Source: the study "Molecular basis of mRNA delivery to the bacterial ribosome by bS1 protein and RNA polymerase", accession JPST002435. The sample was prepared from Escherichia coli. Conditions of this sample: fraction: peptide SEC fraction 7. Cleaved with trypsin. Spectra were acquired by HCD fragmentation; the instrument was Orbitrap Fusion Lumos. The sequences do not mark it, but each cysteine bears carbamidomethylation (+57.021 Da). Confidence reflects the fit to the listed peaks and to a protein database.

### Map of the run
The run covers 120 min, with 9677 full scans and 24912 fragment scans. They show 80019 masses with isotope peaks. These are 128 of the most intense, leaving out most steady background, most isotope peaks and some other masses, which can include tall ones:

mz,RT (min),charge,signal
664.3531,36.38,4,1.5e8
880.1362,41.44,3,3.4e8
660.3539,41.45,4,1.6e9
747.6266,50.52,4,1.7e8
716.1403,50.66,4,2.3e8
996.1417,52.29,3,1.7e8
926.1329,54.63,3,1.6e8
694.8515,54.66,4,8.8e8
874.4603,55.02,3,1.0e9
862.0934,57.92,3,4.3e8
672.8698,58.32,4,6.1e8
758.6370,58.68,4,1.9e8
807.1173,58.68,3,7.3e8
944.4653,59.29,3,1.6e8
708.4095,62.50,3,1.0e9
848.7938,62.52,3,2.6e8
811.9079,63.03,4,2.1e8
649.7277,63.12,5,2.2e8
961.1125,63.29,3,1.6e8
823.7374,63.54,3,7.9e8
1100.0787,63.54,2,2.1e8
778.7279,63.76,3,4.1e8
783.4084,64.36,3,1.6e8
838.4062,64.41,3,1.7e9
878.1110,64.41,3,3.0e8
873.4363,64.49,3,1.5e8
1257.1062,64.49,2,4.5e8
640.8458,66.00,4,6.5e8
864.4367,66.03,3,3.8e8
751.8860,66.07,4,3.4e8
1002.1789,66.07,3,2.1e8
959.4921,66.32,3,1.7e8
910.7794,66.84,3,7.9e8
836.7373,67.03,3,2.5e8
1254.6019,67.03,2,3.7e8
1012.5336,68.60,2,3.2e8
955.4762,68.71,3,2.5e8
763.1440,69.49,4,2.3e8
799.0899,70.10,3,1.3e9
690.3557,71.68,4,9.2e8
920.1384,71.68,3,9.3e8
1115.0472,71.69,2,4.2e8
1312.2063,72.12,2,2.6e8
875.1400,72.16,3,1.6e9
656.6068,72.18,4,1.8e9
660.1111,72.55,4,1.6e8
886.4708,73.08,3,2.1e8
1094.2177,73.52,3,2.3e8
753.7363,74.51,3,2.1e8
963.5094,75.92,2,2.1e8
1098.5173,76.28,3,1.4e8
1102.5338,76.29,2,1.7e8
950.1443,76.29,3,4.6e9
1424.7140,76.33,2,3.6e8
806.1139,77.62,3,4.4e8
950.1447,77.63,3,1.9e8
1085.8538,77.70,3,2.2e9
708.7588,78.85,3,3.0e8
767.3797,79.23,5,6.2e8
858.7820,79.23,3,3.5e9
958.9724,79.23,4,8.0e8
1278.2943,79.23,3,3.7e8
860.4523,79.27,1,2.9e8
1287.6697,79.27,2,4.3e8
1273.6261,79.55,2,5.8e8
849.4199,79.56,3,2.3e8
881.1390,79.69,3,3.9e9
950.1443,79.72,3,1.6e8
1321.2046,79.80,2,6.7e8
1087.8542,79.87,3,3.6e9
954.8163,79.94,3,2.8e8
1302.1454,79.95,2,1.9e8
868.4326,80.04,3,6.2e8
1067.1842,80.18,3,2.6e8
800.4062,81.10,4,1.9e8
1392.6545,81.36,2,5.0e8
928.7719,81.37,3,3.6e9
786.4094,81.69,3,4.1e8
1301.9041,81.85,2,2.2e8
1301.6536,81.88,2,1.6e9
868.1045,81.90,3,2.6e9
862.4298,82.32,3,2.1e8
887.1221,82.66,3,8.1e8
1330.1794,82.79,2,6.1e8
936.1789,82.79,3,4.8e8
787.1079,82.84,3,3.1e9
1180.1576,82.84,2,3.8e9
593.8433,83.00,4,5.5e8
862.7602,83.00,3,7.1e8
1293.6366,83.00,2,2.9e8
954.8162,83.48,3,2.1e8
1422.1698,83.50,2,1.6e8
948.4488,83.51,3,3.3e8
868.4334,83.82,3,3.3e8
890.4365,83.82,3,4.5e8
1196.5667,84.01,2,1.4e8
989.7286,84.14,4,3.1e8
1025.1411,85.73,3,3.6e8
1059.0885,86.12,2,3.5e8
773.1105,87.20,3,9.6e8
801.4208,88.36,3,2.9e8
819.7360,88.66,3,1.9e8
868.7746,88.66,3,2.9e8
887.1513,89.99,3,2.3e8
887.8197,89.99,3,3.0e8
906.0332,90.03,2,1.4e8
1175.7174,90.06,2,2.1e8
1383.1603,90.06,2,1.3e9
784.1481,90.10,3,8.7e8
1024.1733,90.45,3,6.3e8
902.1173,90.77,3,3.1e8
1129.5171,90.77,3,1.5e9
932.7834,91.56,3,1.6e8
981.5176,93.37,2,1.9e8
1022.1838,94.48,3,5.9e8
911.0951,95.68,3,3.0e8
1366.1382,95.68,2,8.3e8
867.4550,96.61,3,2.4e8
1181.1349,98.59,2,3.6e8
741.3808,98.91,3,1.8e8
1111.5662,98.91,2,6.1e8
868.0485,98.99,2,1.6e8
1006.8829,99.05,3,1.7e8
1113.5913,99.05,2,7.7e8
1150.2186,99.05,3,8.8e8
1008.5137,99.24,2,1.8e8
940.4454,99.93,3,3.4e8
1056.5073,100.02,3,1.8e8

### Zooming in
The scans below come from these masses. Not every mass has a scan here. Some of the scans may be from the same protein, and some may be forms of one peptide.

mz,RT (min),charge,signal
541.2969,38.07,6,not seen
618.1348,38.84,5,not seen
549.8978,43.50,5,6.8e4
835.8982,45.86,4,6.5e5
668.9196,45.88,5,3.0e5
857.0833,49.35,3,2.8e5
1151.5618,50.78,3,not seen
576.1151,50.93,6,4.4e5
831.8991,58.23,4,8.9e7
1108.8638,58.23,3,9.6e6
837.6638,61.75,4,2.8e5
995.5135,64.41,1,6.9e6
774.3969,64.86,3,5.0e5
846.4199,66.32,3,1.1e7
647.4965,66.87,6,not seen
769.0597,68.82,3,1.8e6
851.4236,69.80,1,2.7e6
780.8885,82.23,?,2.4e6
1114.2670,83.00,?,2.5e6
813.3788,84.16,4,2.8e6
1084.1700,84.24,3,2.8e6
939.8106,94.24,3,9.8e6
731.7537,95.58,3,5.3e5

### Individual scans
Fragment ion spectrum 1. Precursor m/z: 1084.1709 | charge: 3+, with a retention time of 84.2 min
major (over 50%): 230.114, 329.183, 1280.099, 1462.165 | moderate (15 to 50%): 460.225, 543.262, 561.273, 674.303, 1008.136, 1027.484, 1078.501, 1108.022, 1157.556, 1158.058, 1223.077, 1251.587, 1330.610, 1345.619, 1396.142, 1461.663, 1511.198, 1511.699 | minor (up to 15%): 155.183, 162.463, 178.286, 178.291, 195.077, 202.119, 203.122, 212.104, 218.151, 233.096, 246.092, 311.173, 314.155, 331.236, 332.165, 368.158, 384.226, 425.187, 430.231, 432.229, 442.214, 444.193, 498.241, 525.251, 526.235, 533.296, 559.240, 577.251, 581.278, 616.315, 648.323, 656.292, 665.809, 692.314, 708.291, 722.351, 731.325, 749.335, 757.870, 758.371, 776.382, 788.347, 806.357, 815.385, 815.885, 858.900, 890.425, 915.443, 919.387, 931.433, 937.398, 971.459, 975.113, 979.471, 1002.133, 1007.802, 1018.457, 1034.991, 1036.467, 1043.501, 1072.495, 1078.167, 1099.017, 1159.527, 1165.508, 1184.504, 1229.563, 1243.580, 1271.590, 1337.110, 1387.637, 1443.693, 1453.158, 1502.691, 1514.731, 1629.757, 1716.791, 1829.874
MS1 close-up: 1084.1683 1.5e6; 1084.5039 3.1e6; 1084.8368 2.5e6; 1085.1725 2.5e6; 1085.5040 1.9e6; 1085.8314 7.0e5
Proposed sequence: TQVMTMGGMVEQQLSDAITAMHNQDSDLAK
Match confidence: confident
From: Phosphate-specific transport system accessory protein PhoU (phoU, P0A9K7)
Peak assignments:
202.12,a2
212.10,b2-H2O
218.15,y2
230.11,b2
233.10,internal MT
246.09,internal MGG
311.17,b3-H2O
314.16,internal VMT-H2O
329.18,b3
331.24,y3
332.17,internal VMT
432.23,a4
442.21,b4-H2O
460.23,b4
533.30,y5
543.26,b5-H2O
561.27,b5
648.32,y6
665.81,y12++
674.30,b6-H2O
692.31,b6
722.35,y13++
731.33,b7-H2O
749.34,b7
757.87,y14++
758.37,y7-H2O
776.38,y7
788.35,b8-H2O
806.36,b8
815.39,y15++
815.89,y15++ M+1
858.90,y16++
890.43,y8
915.44,y17++
919.39,b9-H2O
937.40,b9
979.47,y18++
1007.80,y28+++
1008.14,y28+++ M+1
1018.46,b10-H2O
1027.48,y9
1034.99,y19-NH3++
1036.47,b10
1043.50,y19++
1078.17,precursor-H2O+++
1078.50,precursor-NH3+++
1099.02,y20-H2O++
1108.02,y20++
1157.56,y21++
1158.06,y21++ M+1
1165.51,b11
1223.08,y22++
1229.56,y11
1251.59,y23++
1271.59,y24-NH3++
1280.10,y24++
1330.61,y12
1337.11,y25-NH3++
1345.62,y25++
1387.64,y26-NH3++
1396.14,y26++
1443.69,y13
1453.16,y27-NH3++
1461.66,y27++
1462.17,y27++ M+1
1502.69,y28-NH3++
1511.20,y28++
1511.70,y28++ M+1
1514.73,y14
1629.76,y15
1716.79,y16
1829.87,y17

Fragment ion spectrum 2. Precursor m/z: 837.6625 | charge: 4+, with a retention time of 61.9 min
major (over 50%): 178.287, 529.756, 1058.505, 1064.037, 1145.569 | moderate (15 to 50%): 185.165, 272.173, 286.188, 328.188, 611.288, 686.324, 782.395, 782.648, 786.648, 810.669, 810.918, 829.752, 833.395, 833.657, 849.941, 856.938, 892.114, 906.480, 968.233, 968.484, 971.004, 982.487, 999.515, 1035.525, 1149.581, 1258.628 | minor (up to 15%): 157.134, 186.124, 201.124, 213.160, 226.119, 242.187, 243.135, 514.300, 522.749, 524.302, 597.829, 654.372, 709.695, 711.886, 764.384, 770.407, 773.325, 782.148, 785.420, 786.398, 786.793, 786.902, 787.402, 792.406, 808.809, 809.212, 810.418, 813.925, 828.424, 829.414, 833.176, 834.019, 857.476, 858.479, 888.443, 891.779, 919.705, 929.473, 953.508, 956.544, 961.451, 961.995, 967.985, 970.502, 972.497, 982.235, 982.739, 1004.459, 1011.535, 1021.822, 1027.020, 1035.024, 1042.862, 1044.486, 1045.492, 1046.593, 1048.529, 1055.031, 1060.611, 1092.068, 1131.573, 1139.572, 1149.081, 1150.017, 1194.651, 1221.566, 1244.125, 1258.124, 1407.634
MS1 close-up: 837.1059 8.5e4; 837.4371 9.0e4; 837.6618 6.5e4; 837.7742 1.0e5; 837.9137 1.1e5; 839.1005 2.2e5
Proposed sequence: VKPIRDEDGLAIDFEIEGEYPQFGNND[+14.0157]PR
Match confidence: likely
Other possibilities: VKPIRDEDGLAIDFEIEGEYPQFGNNDPR[+14.0157], unlikely
Same sequence; the site is what is uncertain.
From: Formate acetyltransferase 1 (pflB, P09373)
Peak assignments under the best match:
272.17,y2
529.76,y9++
597.83,b11++
611.29,y10++
654.37,b12++
686.32,y6
709.70,b19+++
711.89,b13++
785.42,b14++
833.40,y7
849.94,b15++
906.48,b16++
953.51,b8
961.45,y8
962.00,b17-H2O++
971.00,b17++
999.52,b18++
1055.03,b19-H2O++
1058.51,y9
1064.04,b19++
1145.57,b20++
1194.65,b11
1221.57,y10
1258.12,b22++
1258.63,b22++ M+1
1407.63,y12

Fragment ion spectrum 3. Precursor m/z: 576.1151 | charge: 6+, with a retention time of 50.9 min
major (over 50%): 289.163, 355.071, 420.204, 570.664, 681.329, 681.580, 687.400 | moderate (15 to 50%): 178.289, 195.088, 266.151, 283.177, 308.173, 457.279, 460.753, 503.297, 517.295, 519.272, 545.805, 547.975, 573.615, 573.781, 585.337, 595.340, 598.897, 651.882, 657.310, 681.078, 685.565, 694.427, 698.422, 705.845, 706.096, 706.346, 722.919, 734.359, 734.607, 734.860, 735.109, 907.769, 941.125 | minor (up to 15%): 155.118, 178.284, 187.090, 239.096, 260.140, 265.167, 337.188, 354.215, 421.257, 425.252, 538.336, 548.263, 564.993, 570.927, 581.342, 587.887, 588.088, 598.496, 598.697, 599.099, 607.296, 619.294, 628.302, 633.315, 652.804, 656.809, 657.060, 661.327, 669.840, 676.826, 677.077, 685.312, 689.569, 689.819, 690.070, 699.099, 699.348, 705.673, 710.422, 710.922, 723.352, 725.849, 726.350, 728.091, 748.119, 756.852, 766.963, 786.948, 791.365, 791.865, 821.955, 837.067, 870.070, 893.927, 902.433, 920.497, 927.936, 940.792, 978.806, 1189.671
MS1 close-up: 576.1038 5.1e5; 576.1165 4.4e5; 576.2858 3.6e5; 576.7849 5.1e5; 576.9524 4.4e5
Proposed sequence: no confident match

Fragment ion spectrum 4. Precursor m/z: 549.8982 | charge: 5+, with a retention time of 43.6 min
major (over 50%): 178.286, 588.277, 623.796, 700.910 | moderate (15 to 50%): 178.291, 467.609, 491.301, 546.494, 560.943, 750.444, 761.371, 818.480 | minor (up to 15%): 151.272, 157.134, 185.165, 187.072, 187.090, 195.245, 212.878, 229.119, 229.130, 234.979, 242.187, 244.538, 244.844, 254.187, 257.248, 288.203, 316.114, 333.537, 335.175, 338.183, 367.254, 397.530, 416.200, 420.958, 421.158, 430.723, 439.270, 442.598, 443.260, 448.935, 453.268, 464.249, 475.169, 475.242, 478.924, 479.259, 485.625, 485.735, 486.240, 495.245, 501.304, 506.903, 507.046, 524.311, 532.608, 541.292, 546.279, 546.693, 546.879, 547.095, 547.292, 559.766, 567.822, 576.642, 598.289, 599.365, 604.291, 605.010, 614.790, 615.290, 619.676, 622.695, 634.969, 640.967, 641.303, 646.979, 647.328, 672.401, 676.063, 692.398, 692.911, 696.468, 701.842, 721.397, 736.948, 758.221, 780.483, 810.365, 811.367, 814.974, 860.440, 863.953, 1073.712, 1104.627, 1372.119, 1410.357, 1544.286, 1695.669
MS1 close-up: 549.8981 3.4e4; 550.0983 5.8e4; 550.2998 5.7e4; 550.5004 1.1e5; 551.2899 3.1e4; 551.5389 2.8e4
Proposed sequence: PAKPLLLMHITQGVAGEEVNTAHYR
Match confidence: confident
From: Iron-sulfur cluster assembly protein SufD (sufD, P77689)
Peak assignments:
187.07,internal GE
229.12,internal EV
316.11,internal GEE
338.18,y2
367.25,b7++
416.20,y11+++
430.72,y7++
467.61,b13+++
475.24,y3
486.24,y8-H2O++
495.25,y8++
501.30,b9++
524.31,b15+++
546.28,y4
546.49,precursor-NH3^5
546.69,precursor-NH3^5 M+1
559.77,y9++
588.28,y10++
599.37,b11-H2O++
614.79,y11-H2O++
615.29,y11-H2O++ M+1
623.80,y11++
647.33,y5
672.40,b12++
692.40,b13-NH3++
700.91,b13++
701.84,y13++
750.44,b14++
761.37,y6
860.44,y7

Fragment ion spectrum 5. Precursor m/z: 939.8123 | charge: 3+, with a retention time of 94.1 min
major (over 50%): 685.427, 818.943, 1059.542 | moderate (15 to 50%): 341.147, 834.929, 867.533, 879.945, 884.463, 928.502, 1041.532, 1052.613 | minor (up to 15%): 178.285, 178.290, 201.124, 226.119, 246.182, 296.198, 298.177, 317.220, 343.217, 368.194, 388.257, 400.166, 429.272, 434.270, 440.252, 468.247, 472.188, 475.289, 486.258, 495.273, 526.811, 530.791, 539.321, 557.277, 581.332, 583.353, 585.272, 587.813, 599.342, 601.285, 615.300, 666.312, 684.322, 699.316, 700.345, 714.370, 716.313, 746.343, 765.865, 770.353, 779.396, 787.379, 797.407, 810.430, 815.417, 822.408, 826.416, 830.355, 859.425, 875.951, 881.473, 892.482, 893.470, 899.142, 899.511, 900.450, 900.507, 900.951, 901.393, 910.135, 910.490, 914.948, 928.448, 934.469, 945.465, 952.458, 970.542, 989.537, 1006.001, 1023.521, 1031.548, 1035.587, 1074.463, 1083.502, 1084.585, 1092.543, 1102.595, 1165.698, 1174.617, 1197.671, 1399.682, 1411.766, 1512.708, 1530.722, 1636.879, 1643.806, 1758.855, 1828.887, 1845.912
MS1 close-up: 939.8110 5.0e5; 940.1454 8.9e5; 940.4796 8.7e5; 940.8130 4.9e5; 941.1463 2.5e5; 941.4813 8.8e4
Proposed sequence: unidentified

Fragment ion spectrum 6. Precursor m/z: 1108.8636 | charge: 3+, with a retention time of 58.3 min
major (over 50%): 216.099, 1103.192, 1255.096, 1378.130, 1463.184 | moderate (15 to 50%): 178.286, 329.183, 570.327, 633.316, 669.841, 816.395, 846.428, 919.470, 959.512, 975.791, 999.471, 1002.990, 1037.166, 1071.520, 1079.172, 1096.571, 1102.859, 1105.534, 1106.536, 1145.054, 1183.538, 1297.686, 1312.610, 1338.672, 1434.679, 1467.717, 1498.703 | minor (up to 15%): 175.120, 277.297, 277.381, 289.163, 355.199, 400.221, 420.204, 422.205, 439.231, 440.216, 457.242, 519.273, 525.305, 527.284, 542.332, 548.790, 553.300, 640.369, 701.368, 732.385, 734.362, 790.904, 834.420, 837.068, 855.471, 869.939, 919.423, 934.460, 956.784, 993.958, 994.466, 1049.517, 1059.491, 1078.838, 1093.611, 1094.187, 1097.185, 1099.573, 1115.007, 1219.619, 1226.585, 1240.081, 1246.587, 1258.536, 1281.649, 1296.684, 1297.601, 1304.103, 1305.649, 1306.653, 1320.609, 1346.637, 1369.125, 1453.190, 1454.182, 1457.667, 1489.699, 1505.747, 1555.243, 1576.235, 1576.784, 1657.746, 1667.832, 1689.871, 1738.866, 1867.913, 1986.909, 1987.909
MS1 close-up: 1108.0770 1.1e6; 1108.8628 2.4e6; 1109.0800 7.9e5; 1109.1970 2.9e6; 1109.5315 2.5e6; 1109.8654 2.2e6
Proposed sequence: TNLAGLMDGYFHHEASIEGGQHLNVNVMNR
Match confidence: confident
From: Formate acetyltransferase 1 (pflB, P09373)
Peak assignments:
175.12,y1
216.10,b2
289.16,y2
329.18,b3
400.22,b4
420.20,y3
439.23,b5-H2O
440.22,b5-NH3
457.24,b5
519.27,y4
542.33,a6
548.79,y9++
553.30,b6-NH3
570.33,b6
633.32,y5
669.84,y12++
701.37,b7
732.39,y6
734.36,y13++
790.90,y14++
816.40,b8
834.42,y15++
846.43,y7
869.94,y16++
934.46,y17++
959.51,y8
993.96,b18++
994.47,b18++ M+1
999.47,y27+++
1002.99,y18++
1037.17,y28+++
1071.52,y19++
1096.57,y9
1102.86,precursor-H2O+++
1103.19,precursor-NH3+++
1115.01,b21++
1145.05,y20++
1183.54,b11
1226.59,y21++
1240.08,b23++
1246.59,y22-NH3++
1255.10,y22++
1281.65,y11
1304.10,y23-NH3++
1312.61,y23++
1320.61,b12
1338.67,y12
1346.64,b25++
1369.13,y24-H2O++
1378.13,y24++
1434.68,y25++
1453.19,b27++
1454.18,y26-H2O++
1457.67,b13
1463.18,y26++
1467.72,y13
1489.70,y27-H2O++
1498.70,y27++
1555.24,y28++
1657.75,b15
1667.83,y15
1738.87,y16
1867.91,y17
1986.91,b18
1987.91,b18 M+1

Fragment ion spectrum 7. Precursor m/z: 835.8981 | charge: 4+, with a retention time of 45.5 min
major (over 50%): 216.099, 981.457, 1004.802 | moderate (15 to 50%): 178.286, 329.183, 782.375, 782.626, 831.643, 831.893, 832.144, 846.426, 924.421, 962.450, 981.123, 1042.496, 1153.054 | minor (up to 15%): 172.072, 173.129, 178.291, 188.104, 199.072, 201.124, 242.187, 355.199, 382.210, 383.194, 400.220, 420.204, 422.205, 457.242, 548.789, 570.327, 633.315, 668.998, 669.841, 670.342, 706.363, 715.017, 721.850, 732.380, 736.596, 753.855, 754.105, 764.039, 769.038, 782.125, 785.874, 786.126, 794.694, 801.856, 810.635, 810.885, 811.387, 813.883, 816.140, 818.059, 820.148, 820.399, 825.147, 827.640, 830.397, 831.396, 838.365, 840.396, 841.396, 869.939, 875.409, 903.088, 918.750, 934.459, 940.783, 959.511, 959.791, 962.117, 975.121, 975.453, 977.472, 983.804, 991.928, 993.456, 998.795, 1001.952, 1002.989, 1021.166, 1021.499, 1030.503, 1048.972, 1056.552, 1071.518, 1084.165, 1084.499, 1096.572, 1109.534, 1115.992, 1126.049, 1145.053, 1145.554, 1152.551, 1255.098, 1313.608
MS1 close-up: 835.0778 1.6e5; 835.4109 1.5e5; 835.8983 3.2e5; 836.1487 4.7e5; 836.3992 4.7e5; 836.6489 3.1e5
Relative to scan 6, this peptide measures about 15.99 Da heavier. Shared peaks include scan 6's y9++, y12++, y16++, y17++, y18++, y19++, y20++ and y22++. Shifted by that mass, divided by the ion's charge: scan 6's b18++ to 1001.95, y27+++ to 1004.80, y28+++ to 1042.50.
Proposed sequence: TNLAGLM[+15.9949]DGYFHHEASIEGGQHLNVNVMNR
Match confidence: confident
From: Formate acetyltransferase 1 (pflB, P09373)
Peak assignments:
173.13,internal SI-CO
188.10,a2
199.07,b2-NH3
201.12,internal SI
216.10,b2
329.18,b3
382.21,b4-H2O
383.19,b4-NH3
400.22,b4
420.20,y3
457.24,b5
548.79,y9++
570.33,b6
633.32,y5
669.00,y18+++
669.84,y12++
670.34,y12++ M+1
732.38,y6
753.86,y27++++
754.11,y27++++ M+1
782.13,y28++++
782.38,y28++++ M+1
782.63,y28++++ M+2
794.69,b22+++
801.86,b14++
810.64,y29++++
810.89,y29++++ M+1
818.06,y21+++
831.40,precursor-H2O++++
831.64,precursor-NH3++++
831.89,precursor-NH3++++ M+1
832.14,precursor-NH3++++ M+2
846.43,y7
869.94,y16++
875.41,y23+++
924.42,y24+++
934.46,y17++
959.51,y8
962.12,y25+++
962.45,y25+++ M+1
981.12,y26+++
981.46,y26+++ M+1
1001.95,b18++
1002.99,y18++
1004.80,y27+++
1042.50,y28+++
1071.52,y19++
1096.57,y9
1145.05,y20++
1145.55,y20++ M+1
1255.10,y22++

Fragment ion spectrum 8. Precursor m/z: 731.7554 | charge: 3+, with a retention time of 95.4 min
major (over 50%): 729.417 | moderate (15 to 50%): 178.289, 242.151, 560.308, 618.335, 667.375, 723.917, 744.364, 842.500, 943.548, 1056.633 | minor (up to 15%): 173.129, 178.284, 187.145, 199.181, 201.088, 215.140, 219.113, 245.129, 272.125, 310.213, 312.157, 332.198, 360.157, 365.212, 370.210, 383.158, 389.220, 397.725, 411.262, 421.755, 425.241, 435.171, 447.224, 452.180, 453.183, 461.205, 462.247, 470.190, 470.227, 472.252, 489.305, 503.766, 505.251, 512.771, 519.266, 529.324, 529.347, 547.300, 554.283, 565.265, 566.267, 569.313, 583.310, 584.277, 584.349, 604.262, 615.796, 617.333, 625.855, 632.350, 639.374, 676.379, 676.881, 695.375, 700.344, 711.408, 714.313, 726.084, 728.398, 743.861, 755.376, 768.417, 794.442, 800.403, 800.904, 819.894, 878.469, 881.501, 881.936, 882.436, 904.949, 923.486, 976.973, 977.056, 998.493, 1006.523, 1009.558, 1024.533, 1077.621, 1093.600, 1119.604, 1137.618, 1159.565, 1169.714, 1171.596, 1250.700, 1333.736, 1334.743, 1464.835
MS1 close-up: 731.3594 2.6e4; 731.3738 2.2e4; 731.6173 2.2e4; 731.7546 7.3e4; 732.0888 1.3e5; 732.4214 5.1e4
Proposed sequence: LQQPDIVETLITLPE[+14.0157]TQLK
Match confidence: probable
From: PTS system galactitol-specific EIIA component (gatA, P69814)
Peak assignments:
187.15,internal TL-CO
215.14,internal TL
242.15,b2
365.21,y6++
370.21,b3
421.76,y7++
425.24,internal PDIV
470.23,internal PE[+14.0157]TQ
489.31,y4
554.28,internal PDIVE
565.27,b5-NH3
583.31,internal PE[+14.0157]TQL
667.38,a6
695.38,b6
711.41,y6-H2O
726.08,precursor-NH3+++
729.42,y6
794.44,b7
842.50,y7
923.49,b8
943.55,y8
1006.52,b9-H2O
1024.53,b9
1056.63,y9
1119.60,b10-H2O
1137.62,b10
1169.71,y10
1250.70,b11
1333.74,b12-H2O
1334.74,b12-H2O M+1
1464.84,b13

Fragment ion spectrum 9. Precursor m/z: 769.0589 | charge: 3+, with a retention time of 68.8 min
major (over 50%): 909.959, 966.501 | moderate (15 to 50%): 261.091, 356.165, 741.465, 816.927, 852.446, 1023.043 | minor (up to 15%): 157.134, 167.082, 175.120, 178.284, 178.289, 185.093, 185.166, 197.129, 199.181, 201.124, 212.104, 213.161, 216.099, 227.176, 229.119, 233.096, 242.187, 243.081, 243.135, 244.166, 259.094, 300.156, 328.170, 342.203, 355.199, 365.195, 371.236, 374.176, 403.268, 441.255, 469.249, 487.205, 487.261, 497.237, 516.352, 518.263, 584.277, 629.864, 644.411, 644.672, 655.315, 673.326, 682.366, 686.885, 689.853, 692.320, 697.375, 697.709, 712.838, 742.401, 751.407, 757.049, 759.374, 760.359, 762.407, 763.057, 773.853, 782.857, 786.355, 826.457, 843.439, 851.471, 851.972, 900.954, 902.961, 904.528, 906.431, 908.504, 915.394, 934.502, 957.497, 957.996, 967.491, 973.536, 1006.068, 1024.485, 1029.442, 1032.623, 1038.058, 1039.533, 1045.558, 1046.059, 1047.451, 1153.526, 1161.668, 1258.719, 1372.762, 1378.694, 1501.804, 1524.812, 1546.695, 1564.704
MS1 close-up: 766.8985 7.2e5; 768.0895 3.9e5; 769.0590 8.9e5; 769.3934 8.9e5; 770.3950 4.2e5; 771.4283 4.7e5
Proposed sequence: EMLLDAMENPEKYPQLTIR[+14.0157]
Match confidence: likely
From: Formate acetyltransferase 1 (pflB, P09373), if the peptide is right
Peak assignments:
199.18,internal LL-CO
201.12,internal LD-CO
212.10,internal NP
227.18,internal LL
229.12,internal LD
233.10,a2
243.08,b2-H2O
261.09,b2
300.16,internal LDA
342.20,internal LLD
355.20,internal PEK
356.17,b3-H2O
371.24,y6++
374.18,b3
403.27,y3
469.25,b4-H2O
487.26,b4
516.35,y4
518.26,internal PEKY
584.28,b5-H2O
629.86,y10++
644.41,y5
644.67,y16+++
655.32,b6-H2O
673.33,b6
682.37,y17+++
686.89,y11++
692.32,b12-H2O++
741.47,y6
742.40,y12-H2O++
751.41,y12++
763.06,precursor-H2O+++
773.85,b13-H2O++
782.86,b13++
786.36,b7-H2O
816.93,y13++
843.44,y14-H2O++
852.45,y14++
900.95,y15-H2O++
904.53,y7
909.96,y15++
915.39,b8-H2O
957.50,y16-H2O++
958.00,y16-NH3++
966.50,y16++
1023.04,y17++
1029.44,b9-H2O
1032.62,y8
1047.45,b9
1161.67,y9
1258.72,y10
1372.76,y11
1501.80,y12
1546.70,b13-H2O
1564.70,b13

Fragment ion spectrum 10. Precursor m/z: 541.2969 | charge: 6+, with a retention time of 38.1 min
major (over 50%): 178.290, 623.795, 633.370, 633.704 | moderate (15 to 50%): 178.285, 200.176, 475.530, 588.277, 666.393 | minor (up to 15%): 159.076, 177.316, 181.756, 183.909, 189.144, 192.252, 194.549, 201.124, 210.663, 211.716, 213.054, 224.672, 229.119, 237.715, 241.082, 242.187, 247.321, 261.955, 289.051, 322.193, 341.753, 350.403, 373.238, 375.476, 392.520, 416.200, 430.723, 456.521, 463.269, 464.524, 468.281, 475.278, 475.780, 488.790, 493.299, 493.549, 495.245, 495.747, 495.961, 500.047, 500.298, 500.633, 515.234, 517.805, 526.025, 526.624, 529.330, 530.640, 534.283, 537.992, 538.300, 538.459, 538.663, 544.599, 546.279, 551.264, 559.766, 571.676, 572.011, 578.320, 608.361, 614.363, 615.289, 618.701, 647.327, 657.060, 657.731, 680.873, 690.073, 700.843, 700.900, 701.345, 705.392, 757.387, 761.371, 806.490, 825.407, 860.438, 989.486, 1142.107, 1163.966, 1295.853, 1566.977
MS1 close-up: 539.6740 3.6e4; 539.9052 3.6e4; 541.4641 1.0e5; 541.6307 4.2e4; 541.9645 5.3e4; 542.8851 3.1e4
Relative to scan 4, the neutral mass is about 497.28 Da heavier. Recurring here: that scan's y6, y7, y7++, y8++, y9++, y10++, y11++ and y11+++. Moved by the same mass, divided by the ion's charge: that scan's b13+++ to 633.37 (b17+++ here), b15+++ to 690.07 (b19+++ here).
Proposed sequence: RGQRPAKPLLLMHITQGVAGEEVNTAHYR
Match confidence: confident
From: Iron-sulfur cluster assembly protein SufD (sufD, P77689)
Peak assignments:
373.24,b10+++
392.52,y10+++
416.20,y11+++
430.72,y7++
495.25,y8++
500.30,b13+++
500.63,b13+++ M+1
537.99,b14+++
538.30,precursor-H2O^6
538.46,precursor-NH3^6
544.60,y15+++
546.28,y4
559.77,y9++
571.68,b15+++
572.01,b15+++ M+1
578.32,b5-NH3
588.28,y10++
614.36,b16+++
623.80,y11++
633.37,b17+++
633.70,b17+++ M+1
647.33,y5
690.07,b19+++
761.37,y6
806.49,b14++
860.44,y7
989.49,y8

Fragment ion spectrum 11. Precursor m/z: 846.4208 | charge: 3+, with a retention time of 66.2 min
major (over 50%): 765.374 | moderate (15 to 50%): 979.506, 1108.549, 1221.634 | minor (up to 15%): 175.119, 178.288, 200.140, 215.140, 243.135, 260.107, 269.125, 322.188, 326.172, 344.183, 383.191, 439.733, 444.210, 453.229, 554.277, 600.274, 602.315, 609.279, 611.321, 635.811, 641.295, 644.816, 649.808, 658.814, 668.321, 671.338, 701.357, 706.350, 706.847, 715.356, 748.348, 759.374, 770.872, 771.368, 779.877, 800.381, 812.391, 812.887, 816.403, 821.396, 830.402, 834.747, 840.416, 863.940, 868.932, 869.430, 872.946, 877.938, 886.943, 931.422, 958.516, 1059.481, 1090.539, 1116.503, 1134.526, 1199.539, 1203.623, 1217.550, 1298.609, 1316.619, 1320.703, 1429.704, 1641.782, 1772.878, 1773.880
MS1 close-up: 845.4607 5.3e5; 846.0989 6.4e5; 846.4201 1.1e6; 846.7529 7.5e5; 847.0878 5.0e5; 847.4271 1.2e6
Proposed sequence: AKEDNIEMQGTVLETLPNTMFR
Match confidence: confident
From: Translation initiation factor IF-1 (infA, P69224)
Peak assignments:
175.12,y1
200.14,b2
215.14,internal TL
243.14,internal IE
260.11,internal MQ
322.19,y2
326.17,internal LET-H2O
344.18,internal LET
383.19,y6++
439.73,y7++
444.21,b4
453.23,y3
554.28,y4
600.27,b11-H2O++
602.32,y10-H2O++
609.28,b11++
611.32,y10++
649.81,b12-H2O++
658.81,b12++
668.32,y5
671.34,b6
706.35,b13-H2O++
706.85,b13-NH3++
715.36,b13++
748.35,y6-NH3
765.37,y6
770.87,b14-H2O++
771.37,b14-NH3++
779.88,b14++
800.38,b7
821.40,b15-H2O++
830.40,b15++
840.42,precursor-H2O+++
877.94,b16-H2O++
886.94,b16++
931.42,b8
979.51,y8
1059.48,b9
1090.54,y9-H2O
1108.55,y9
1116.50,b10
1199.54,b11-H2O
1203.62,y10-H2O
1217.55,b11
1221.63,y10
1298.61,b12-H2O
1316.62,b12
1320.70,y11
1429.70,b13
1641.78,b15-H2O
1772.88,b16
1773.88,b16 M+1

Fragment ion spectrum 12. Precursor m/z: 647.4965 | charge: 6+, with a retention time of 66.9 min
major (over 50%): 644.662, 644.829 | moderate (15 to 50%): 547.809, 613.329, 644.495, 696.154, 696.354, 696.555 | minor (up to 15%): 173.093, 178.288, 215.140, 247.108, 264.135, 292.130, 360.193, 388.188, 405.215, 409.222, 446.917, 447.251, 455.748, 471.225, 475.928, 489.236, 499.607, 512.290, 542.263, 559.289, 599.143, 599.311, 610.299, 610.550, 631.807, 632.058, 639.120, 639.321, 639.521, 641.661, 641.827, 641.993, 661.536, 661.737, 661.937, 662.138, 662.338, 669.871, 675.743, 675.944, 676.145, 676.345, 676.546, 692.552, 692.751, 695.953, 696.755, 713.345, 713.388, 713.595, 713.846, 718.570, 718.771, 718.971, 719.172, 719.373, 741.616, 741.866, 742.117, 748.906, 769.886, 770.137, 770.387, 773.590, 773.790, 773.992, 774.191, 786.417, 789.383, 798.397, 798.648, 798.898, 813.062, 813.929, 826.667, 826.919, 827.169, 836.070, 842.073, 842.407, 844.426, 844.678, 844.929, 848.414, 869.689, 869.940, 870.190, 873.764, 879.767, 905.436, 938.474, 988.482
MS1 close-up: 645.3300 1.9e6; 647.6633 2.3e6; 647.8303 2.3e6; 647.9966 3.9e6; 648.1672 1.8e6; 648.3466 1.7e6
Proposed sequence: QYITALNIIHYMHDKYSYEASLMALHDRDVIR
Match confidence: probable
From: Formate acetyltransferase 1 (pflB, P09373)
Peak assignments:
264.14,a2
292.13,b2
388.19,b3-NH3
405.22,b3
409.22,y10+++
446.92,y11+++
447.25,y11+++ M+1
455.75,y7++
475.93,y12+++
489.24,b4-NH3
499.61,y13+++
512.29,y8++
542.26,internal KYSY
547.81,y9++
559.29,b5-H2O
613.33,y10++
644.50,precursor-H2O^6
644.66,precursor-NH3^6
644.83,precursor-NH3^6 M+1
669.87,y11++
713.39,y12++
748.91,y13++
786.42,b7-H2O
848.41,b14-H2O++
938.47,y16++
988.48,y24+++

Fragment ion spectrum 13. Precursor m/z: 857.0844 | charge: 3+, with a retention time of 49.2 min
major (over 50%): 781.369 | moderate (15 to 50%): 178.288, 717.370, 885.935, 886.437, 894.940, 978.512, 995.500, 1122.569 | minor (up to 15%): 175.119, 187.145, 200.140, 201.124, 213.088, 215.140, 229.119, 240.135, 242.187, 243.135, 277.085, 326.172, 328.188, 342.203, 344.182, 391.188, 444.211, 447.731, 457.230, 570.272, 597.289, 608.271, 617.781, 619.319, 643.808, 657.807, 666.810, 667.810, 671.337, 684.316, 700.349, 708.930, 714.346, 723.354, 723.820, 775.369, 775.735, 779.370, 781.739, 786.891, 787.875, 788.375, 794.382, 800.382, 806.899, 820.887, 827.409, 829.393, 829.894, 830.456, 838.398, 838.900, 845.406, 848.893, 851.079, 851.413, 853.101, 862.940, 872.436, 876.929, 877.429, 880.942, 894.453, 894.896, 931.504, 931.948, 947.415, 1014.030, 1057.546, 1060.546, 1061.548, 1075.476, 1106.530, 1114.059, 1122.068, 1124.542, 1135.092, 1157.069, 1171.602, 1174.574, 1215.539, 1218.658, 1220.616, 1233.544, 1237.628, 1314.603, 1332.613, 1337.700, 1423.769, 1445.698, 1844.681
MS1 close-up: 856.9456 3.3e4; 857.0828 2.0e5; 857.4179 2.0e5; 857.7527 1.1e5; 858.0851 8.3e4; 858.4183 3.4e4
Compared with scan 11, the neutral mass is about 31.99 Da heavier. Recurring here: that scan's b2, b4, b6, b7 and y1.
Proposed sequence: AKEDNIEM[+15.9949]QGTVLETLPNTM[+15.9949]FR
Match confidence: confident
From: Translation initiation factor IF-1 (infA, P69224)
Peak assignments:
175.12,y1
187.15,internal TL-CO
200.14,b2
201.12,internal TV
215.14,internal TL
243.14,internal IE
277.09,internal EM[+15.9949]
326.17,internal LET-H2O
342.20,internal VLE
344.18,internal LET
391.19,y6++
444.21,b4
447.73,y7++
570.27,y4
608.27,b11-H2O++
619.32,y10++
657.81,b12-H2O++
666.81,b12++
671.34,b6
684.32,y5
714.35,b13-H2O++
717.37,y6-CH4SO
723.35,b13++
781.37,y6
787.88,b14++
788.38,b14++ M+1
800.38,b7
829.39,b15-H2O++
829.89,b15-H2O++ M+1
830.46,y7-CH4SO
838.40,b15++
838.90,b15++ M+1
851.08,precursor-H2O+++
851.41,precursor-NH3+++
876.93,y15-NH3++
877.43,y7-NH3
885.94,b16-H2O++
886.44,b16-H2O++ M+1
894.45,y7
894.94,b16++
931.50,y8-CH4SO
947.42,b8
995.50,y8
1060.55,y9-CH4SO
1061.55,y9-CH4SO M+1
1075.48,b9
1106.53,y9-H2O
1124.54,y9
1215.54,b11-H2O
1233.54,b11
1237.63,y10
1314.60,b12-H2O
1332.61,b12
1445.70,b13

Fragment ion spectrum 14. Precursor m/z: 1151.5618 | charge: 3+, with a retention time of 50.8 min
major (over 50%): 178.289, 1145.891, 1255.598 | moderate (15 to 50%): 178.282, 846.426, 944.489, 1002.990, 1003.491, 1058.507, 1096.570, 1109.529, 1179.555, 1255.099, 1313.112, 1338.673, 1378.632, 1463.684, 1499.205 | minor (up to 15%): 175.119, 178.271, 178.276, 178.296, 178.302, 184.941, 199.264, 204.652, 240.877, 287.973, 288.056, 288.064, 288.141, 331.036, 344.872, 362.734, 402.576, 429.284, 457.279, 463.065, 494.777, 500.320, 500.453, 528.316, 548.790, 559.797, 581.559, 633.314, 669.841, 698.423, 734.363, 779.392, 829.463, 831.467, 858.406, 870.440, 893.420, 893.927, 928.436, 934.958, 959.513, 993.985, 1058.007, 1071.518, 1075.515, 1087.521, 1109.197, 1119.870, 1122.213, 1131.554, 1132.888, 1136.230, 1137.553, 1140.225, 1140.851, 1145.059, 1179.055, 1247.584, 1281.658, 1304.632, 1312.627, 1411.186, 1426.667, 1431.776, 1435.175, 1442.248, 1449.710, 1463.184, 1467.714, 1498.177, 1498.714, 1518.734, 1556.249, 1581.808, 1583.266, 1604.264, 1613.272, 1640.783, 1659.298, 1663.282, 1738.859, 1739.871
Against scan 6, the neutral mass is about 128.09 Da heavier. Recurring here: scan 6's y13++, y16, y18++, y19++, y20++, y22++, y26++ and y27++. Shifted by that mass: scan 6's b3 to 457.28 (b4 here), b4 to 528.32 (b5 here), b6 to 698.42 (b7 here), b7 to 829.46 (b8 here), b8 to 944.49 (b9 here).
Proposed sequence: KTNLAGLMDGYFHHEASIEGGQHLNVNVMNR
Match confidence: confident
From: Formate acetyltransferase 1 (pflB, P09373)
Peak assignments:
175.12,y1
429.28,a4
457.28,b4
500.32,a5
528.32,b5
548.79,y9++
633.31,y5
669.84,y12++
698.42,b7
734.36,y13++
829.46,b8
846.43,y7
893.42,b16++
893.93,b16++ M+1
928.44,b17-NH3++
944.49,b9
959.51,y8
993.99,y18-H2O++
1002.99,y18++
1003.49,y18++ M+1
1058.01,b19++
1058.51,b19++ M+1
1071.52,y19++
1096.57,y9
1145.06,y20++
1145.89,precursor-NH3+++
1179.06,b22++
1179.56,b22++ M+1
1247.58,b23++
1255.10,y22++
1255.60,y22++ M+1
1281.66,y11
1338.67,y12
1449.71,y13-H2O
1463.18,y26++
1463.68,y26++ M+1
1467.71,y13
1498.71,y27++
1738.86,y16
1739.87,y16 M+1

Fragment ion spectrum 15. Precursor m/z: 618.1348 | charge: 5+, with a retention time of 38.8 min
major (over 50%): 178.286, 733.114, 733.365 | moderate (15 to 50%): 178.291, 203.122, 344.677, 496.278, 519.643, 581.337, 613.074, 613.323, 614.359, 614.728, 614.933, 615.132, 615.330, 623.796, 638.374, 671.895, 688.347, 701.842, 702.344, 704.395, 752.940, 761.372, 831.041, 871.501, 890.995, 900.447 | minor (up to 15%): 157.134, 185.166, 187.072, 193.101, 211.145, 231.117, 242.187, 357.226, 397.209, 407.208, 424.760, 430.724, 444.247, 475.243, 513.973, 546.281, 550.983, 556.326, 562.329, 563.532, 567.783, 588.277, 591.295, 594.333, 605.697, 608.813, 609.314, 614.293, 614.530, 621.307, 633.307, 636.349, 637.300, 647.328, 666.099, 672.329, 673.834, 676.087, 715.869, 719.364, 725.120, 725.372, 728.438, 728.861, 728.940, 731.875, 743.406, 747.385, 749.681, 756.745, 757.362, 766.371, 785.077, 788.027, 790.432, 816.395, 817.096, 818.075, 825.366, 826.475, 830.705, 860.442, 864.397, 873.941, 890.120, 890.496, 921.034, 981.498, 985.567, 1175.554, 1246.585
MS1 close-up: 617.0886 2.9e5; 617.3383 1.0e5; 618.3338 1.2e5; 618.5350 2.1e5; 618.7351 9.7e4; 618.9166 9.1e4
Relative to scan 10, the neutral mass is about 156.10 Da lighter. Shared peaks include that scan's y4, y5, y6, y7, y7++, y10++ and y11++. Moved by the same mass, divided by the ion's charge: scan 10's b14++ to 728.44 (b13++ here), b15+++ to 519.64 (b14+++ here), b16+++ to 562.33 (b15+++ here), b17+++ to 581.34 (b16+++ here).
Proposed sequence: GQRPAKPLLLMHITQGVAGEEVNTAHYR
Match confidence: confident
From: Iron-sulfur cluster assembly protein SufD (sufD, P77689)
Peak assignments:
424.76,b8++
430.72,y7++
475.24,y3
519.64,b14+++
546.28,y4
562.33,b15+++
581.34,b16+++
588.28,y10++
614.36,b17+++
614.53,precursor-H2O^5
614.73,precursor-NH3^5
614.93,precursor-NH3^5 M+1
615.13,precursor-NH3^5 M+2
615.33,precursor-NH3^5 M+3
623.80,y11++
638.37,b6
647.33,y5
671.90,b12++
701.84,y13++
702.34,y13++ M+1
728.44,b13++
728.94,b13++ M+1
757.36,y14-NH3++
761.37,y6
816.40,y15++
817.10,y22+++
860.44,y7
871.50,b16++
921.03,b17++
1175.55,y10
1246.59,y11

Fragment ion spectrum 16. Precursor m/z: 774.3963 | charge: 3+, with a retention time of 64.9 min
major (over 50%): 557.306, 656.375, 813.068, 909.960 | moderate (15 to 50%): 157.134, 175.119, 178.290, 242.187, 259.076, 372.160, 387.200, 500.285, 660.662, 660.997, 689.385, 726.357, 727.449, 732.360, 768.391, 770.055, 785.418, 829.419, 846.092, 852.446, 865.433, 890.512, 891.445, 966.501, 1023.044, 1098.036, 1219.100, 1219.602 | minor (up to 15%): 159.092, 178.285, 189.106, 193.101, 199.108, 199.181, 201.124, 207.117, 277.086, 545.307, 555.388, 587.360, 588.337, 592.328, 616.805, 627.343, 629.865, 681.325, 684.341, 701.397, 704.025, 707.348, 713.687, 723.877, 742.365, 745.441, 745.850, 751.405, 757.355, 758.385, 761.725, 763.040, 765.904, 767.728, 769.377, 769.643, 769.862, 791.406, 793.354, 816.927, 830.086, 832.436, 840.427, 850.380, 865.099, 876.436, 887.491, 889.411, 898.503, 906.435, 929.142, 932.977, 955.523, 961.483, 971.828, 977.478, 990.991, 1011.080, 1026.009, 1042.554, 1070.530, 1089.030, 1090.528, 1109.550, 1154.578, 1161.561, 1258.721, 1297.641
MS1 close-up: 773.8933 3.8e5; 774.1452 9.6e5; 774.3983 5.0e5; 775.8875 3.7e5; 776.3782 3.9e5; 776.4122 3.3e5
Proposed sequence: EM[+15.9949]LLDAMENPE[+14.0157]KYPQLTIR
Match confidence: likely
Other possibilities: EM[+15.9949]LLDAMENPEK[+14.0157]YPQLTIR, unlikely
Same sequence; the site is what is uncertain.
From: Formate acetyltransferase 1 (pflB, P09373)
Peak assignments under the best match:
175.12,y1
259.08,b2-H2O
277.09,b2
372.16,b3-H2O
629.87,y10++
727.45,y6
751.41,y12++
768.39,precursor-H2O+++
816.93,y13++
852.45,y14++
890.51,y7
909.96,y15++
966.50,y16++
1023.04,y17++
1258.72,y10

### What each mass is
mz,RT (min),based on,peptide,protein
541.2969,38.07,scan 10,RGQRPAKPLLLMHITQGVAGEEVNTAHYR,sufD
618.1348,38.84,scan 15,GQRPAKPLLLMHITQGVAGEEVNTAHYR,sufD
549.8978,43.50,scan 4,PAKPLLLMHITQGVAGEEVNTAHYR,sufD
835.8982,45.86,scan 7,TNLAGLM[+15.9949]DGYFHHEASIEGGQHLNVNVMNR,pflB
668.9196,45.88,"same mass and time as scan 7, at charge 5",TNLAGLM[+15.9949]DGYFHHEASIEGGQHLNVNVMNR,pflB
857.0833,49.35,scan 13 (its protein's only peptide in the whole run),AKEDNIEM[+15.9949]QGTVLETLPNTM[+15.9949]FR,infA (rests on one peptide)
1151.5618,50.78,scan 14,KTNLAGLMDGYFHHEASIEGGQHLNVNVMNR,pflB
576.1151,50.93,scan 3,unlabelled,-
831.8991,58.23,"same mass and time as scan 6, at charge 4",TNLAGLMDGYFHHEASIEGGQHLNVNVMNR,pflB
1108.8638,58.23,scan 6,TNLAGLMDGYFHHEASIEGGQHLNVNVMNR,pflB
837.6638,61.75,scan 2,VKPIRDEDGLAIDFEIEGEYPQFGNND[+14.0157]PR (site uncertain),pflB
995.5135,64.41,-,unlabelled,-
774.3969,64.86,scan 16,EM[+15.9949]LLDAMENPE[+14.0157]KYPQLTIR (site uncertain),pflB
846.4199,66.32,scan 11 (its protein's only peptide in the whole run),AKEDNIEMQGTVLETLPNTMFR,infA (rests on one peptide)
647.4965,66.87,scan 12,QYITALNIIHYMHDKYSYEASLMALHDRDVIR,pflB
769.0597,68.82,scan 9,EMLLDAMENPEKYPQLTIR[+14.0157] (uncertain),"pflB, if the peptide is right"
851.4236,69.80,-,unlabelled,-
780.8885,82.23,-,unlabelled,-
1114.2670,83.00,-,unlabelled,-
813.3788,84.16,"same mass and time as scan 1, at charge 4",TQVMTMGGMVEQQLSDAITAMHNQDSDLAK,phoU
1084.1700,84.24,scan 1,TQVMTMGGMVEQQLSDAITAMHNQDSDLAK,phoU
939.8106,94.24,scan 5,unlabelled,-
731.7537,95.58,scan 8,LQQPDIVETLITLPE[+14.0157]TQLK,gatA

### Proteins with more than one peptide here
- Scans 2, 6, 7, 12, 14 and 16: 5 peptides of Formate acetyltransferase 1 (pflB, P09373). These scans cover residues 490-521, 545-573 and 683-732 of its 760 residues. Scan 9 may belong here too.
- Scans 4, 10 and 15: 3 peptides of Iron-sulfur cluster assembly protein SufD (sufD, P77689). These scans cover residues 144-172 of its 423 residues.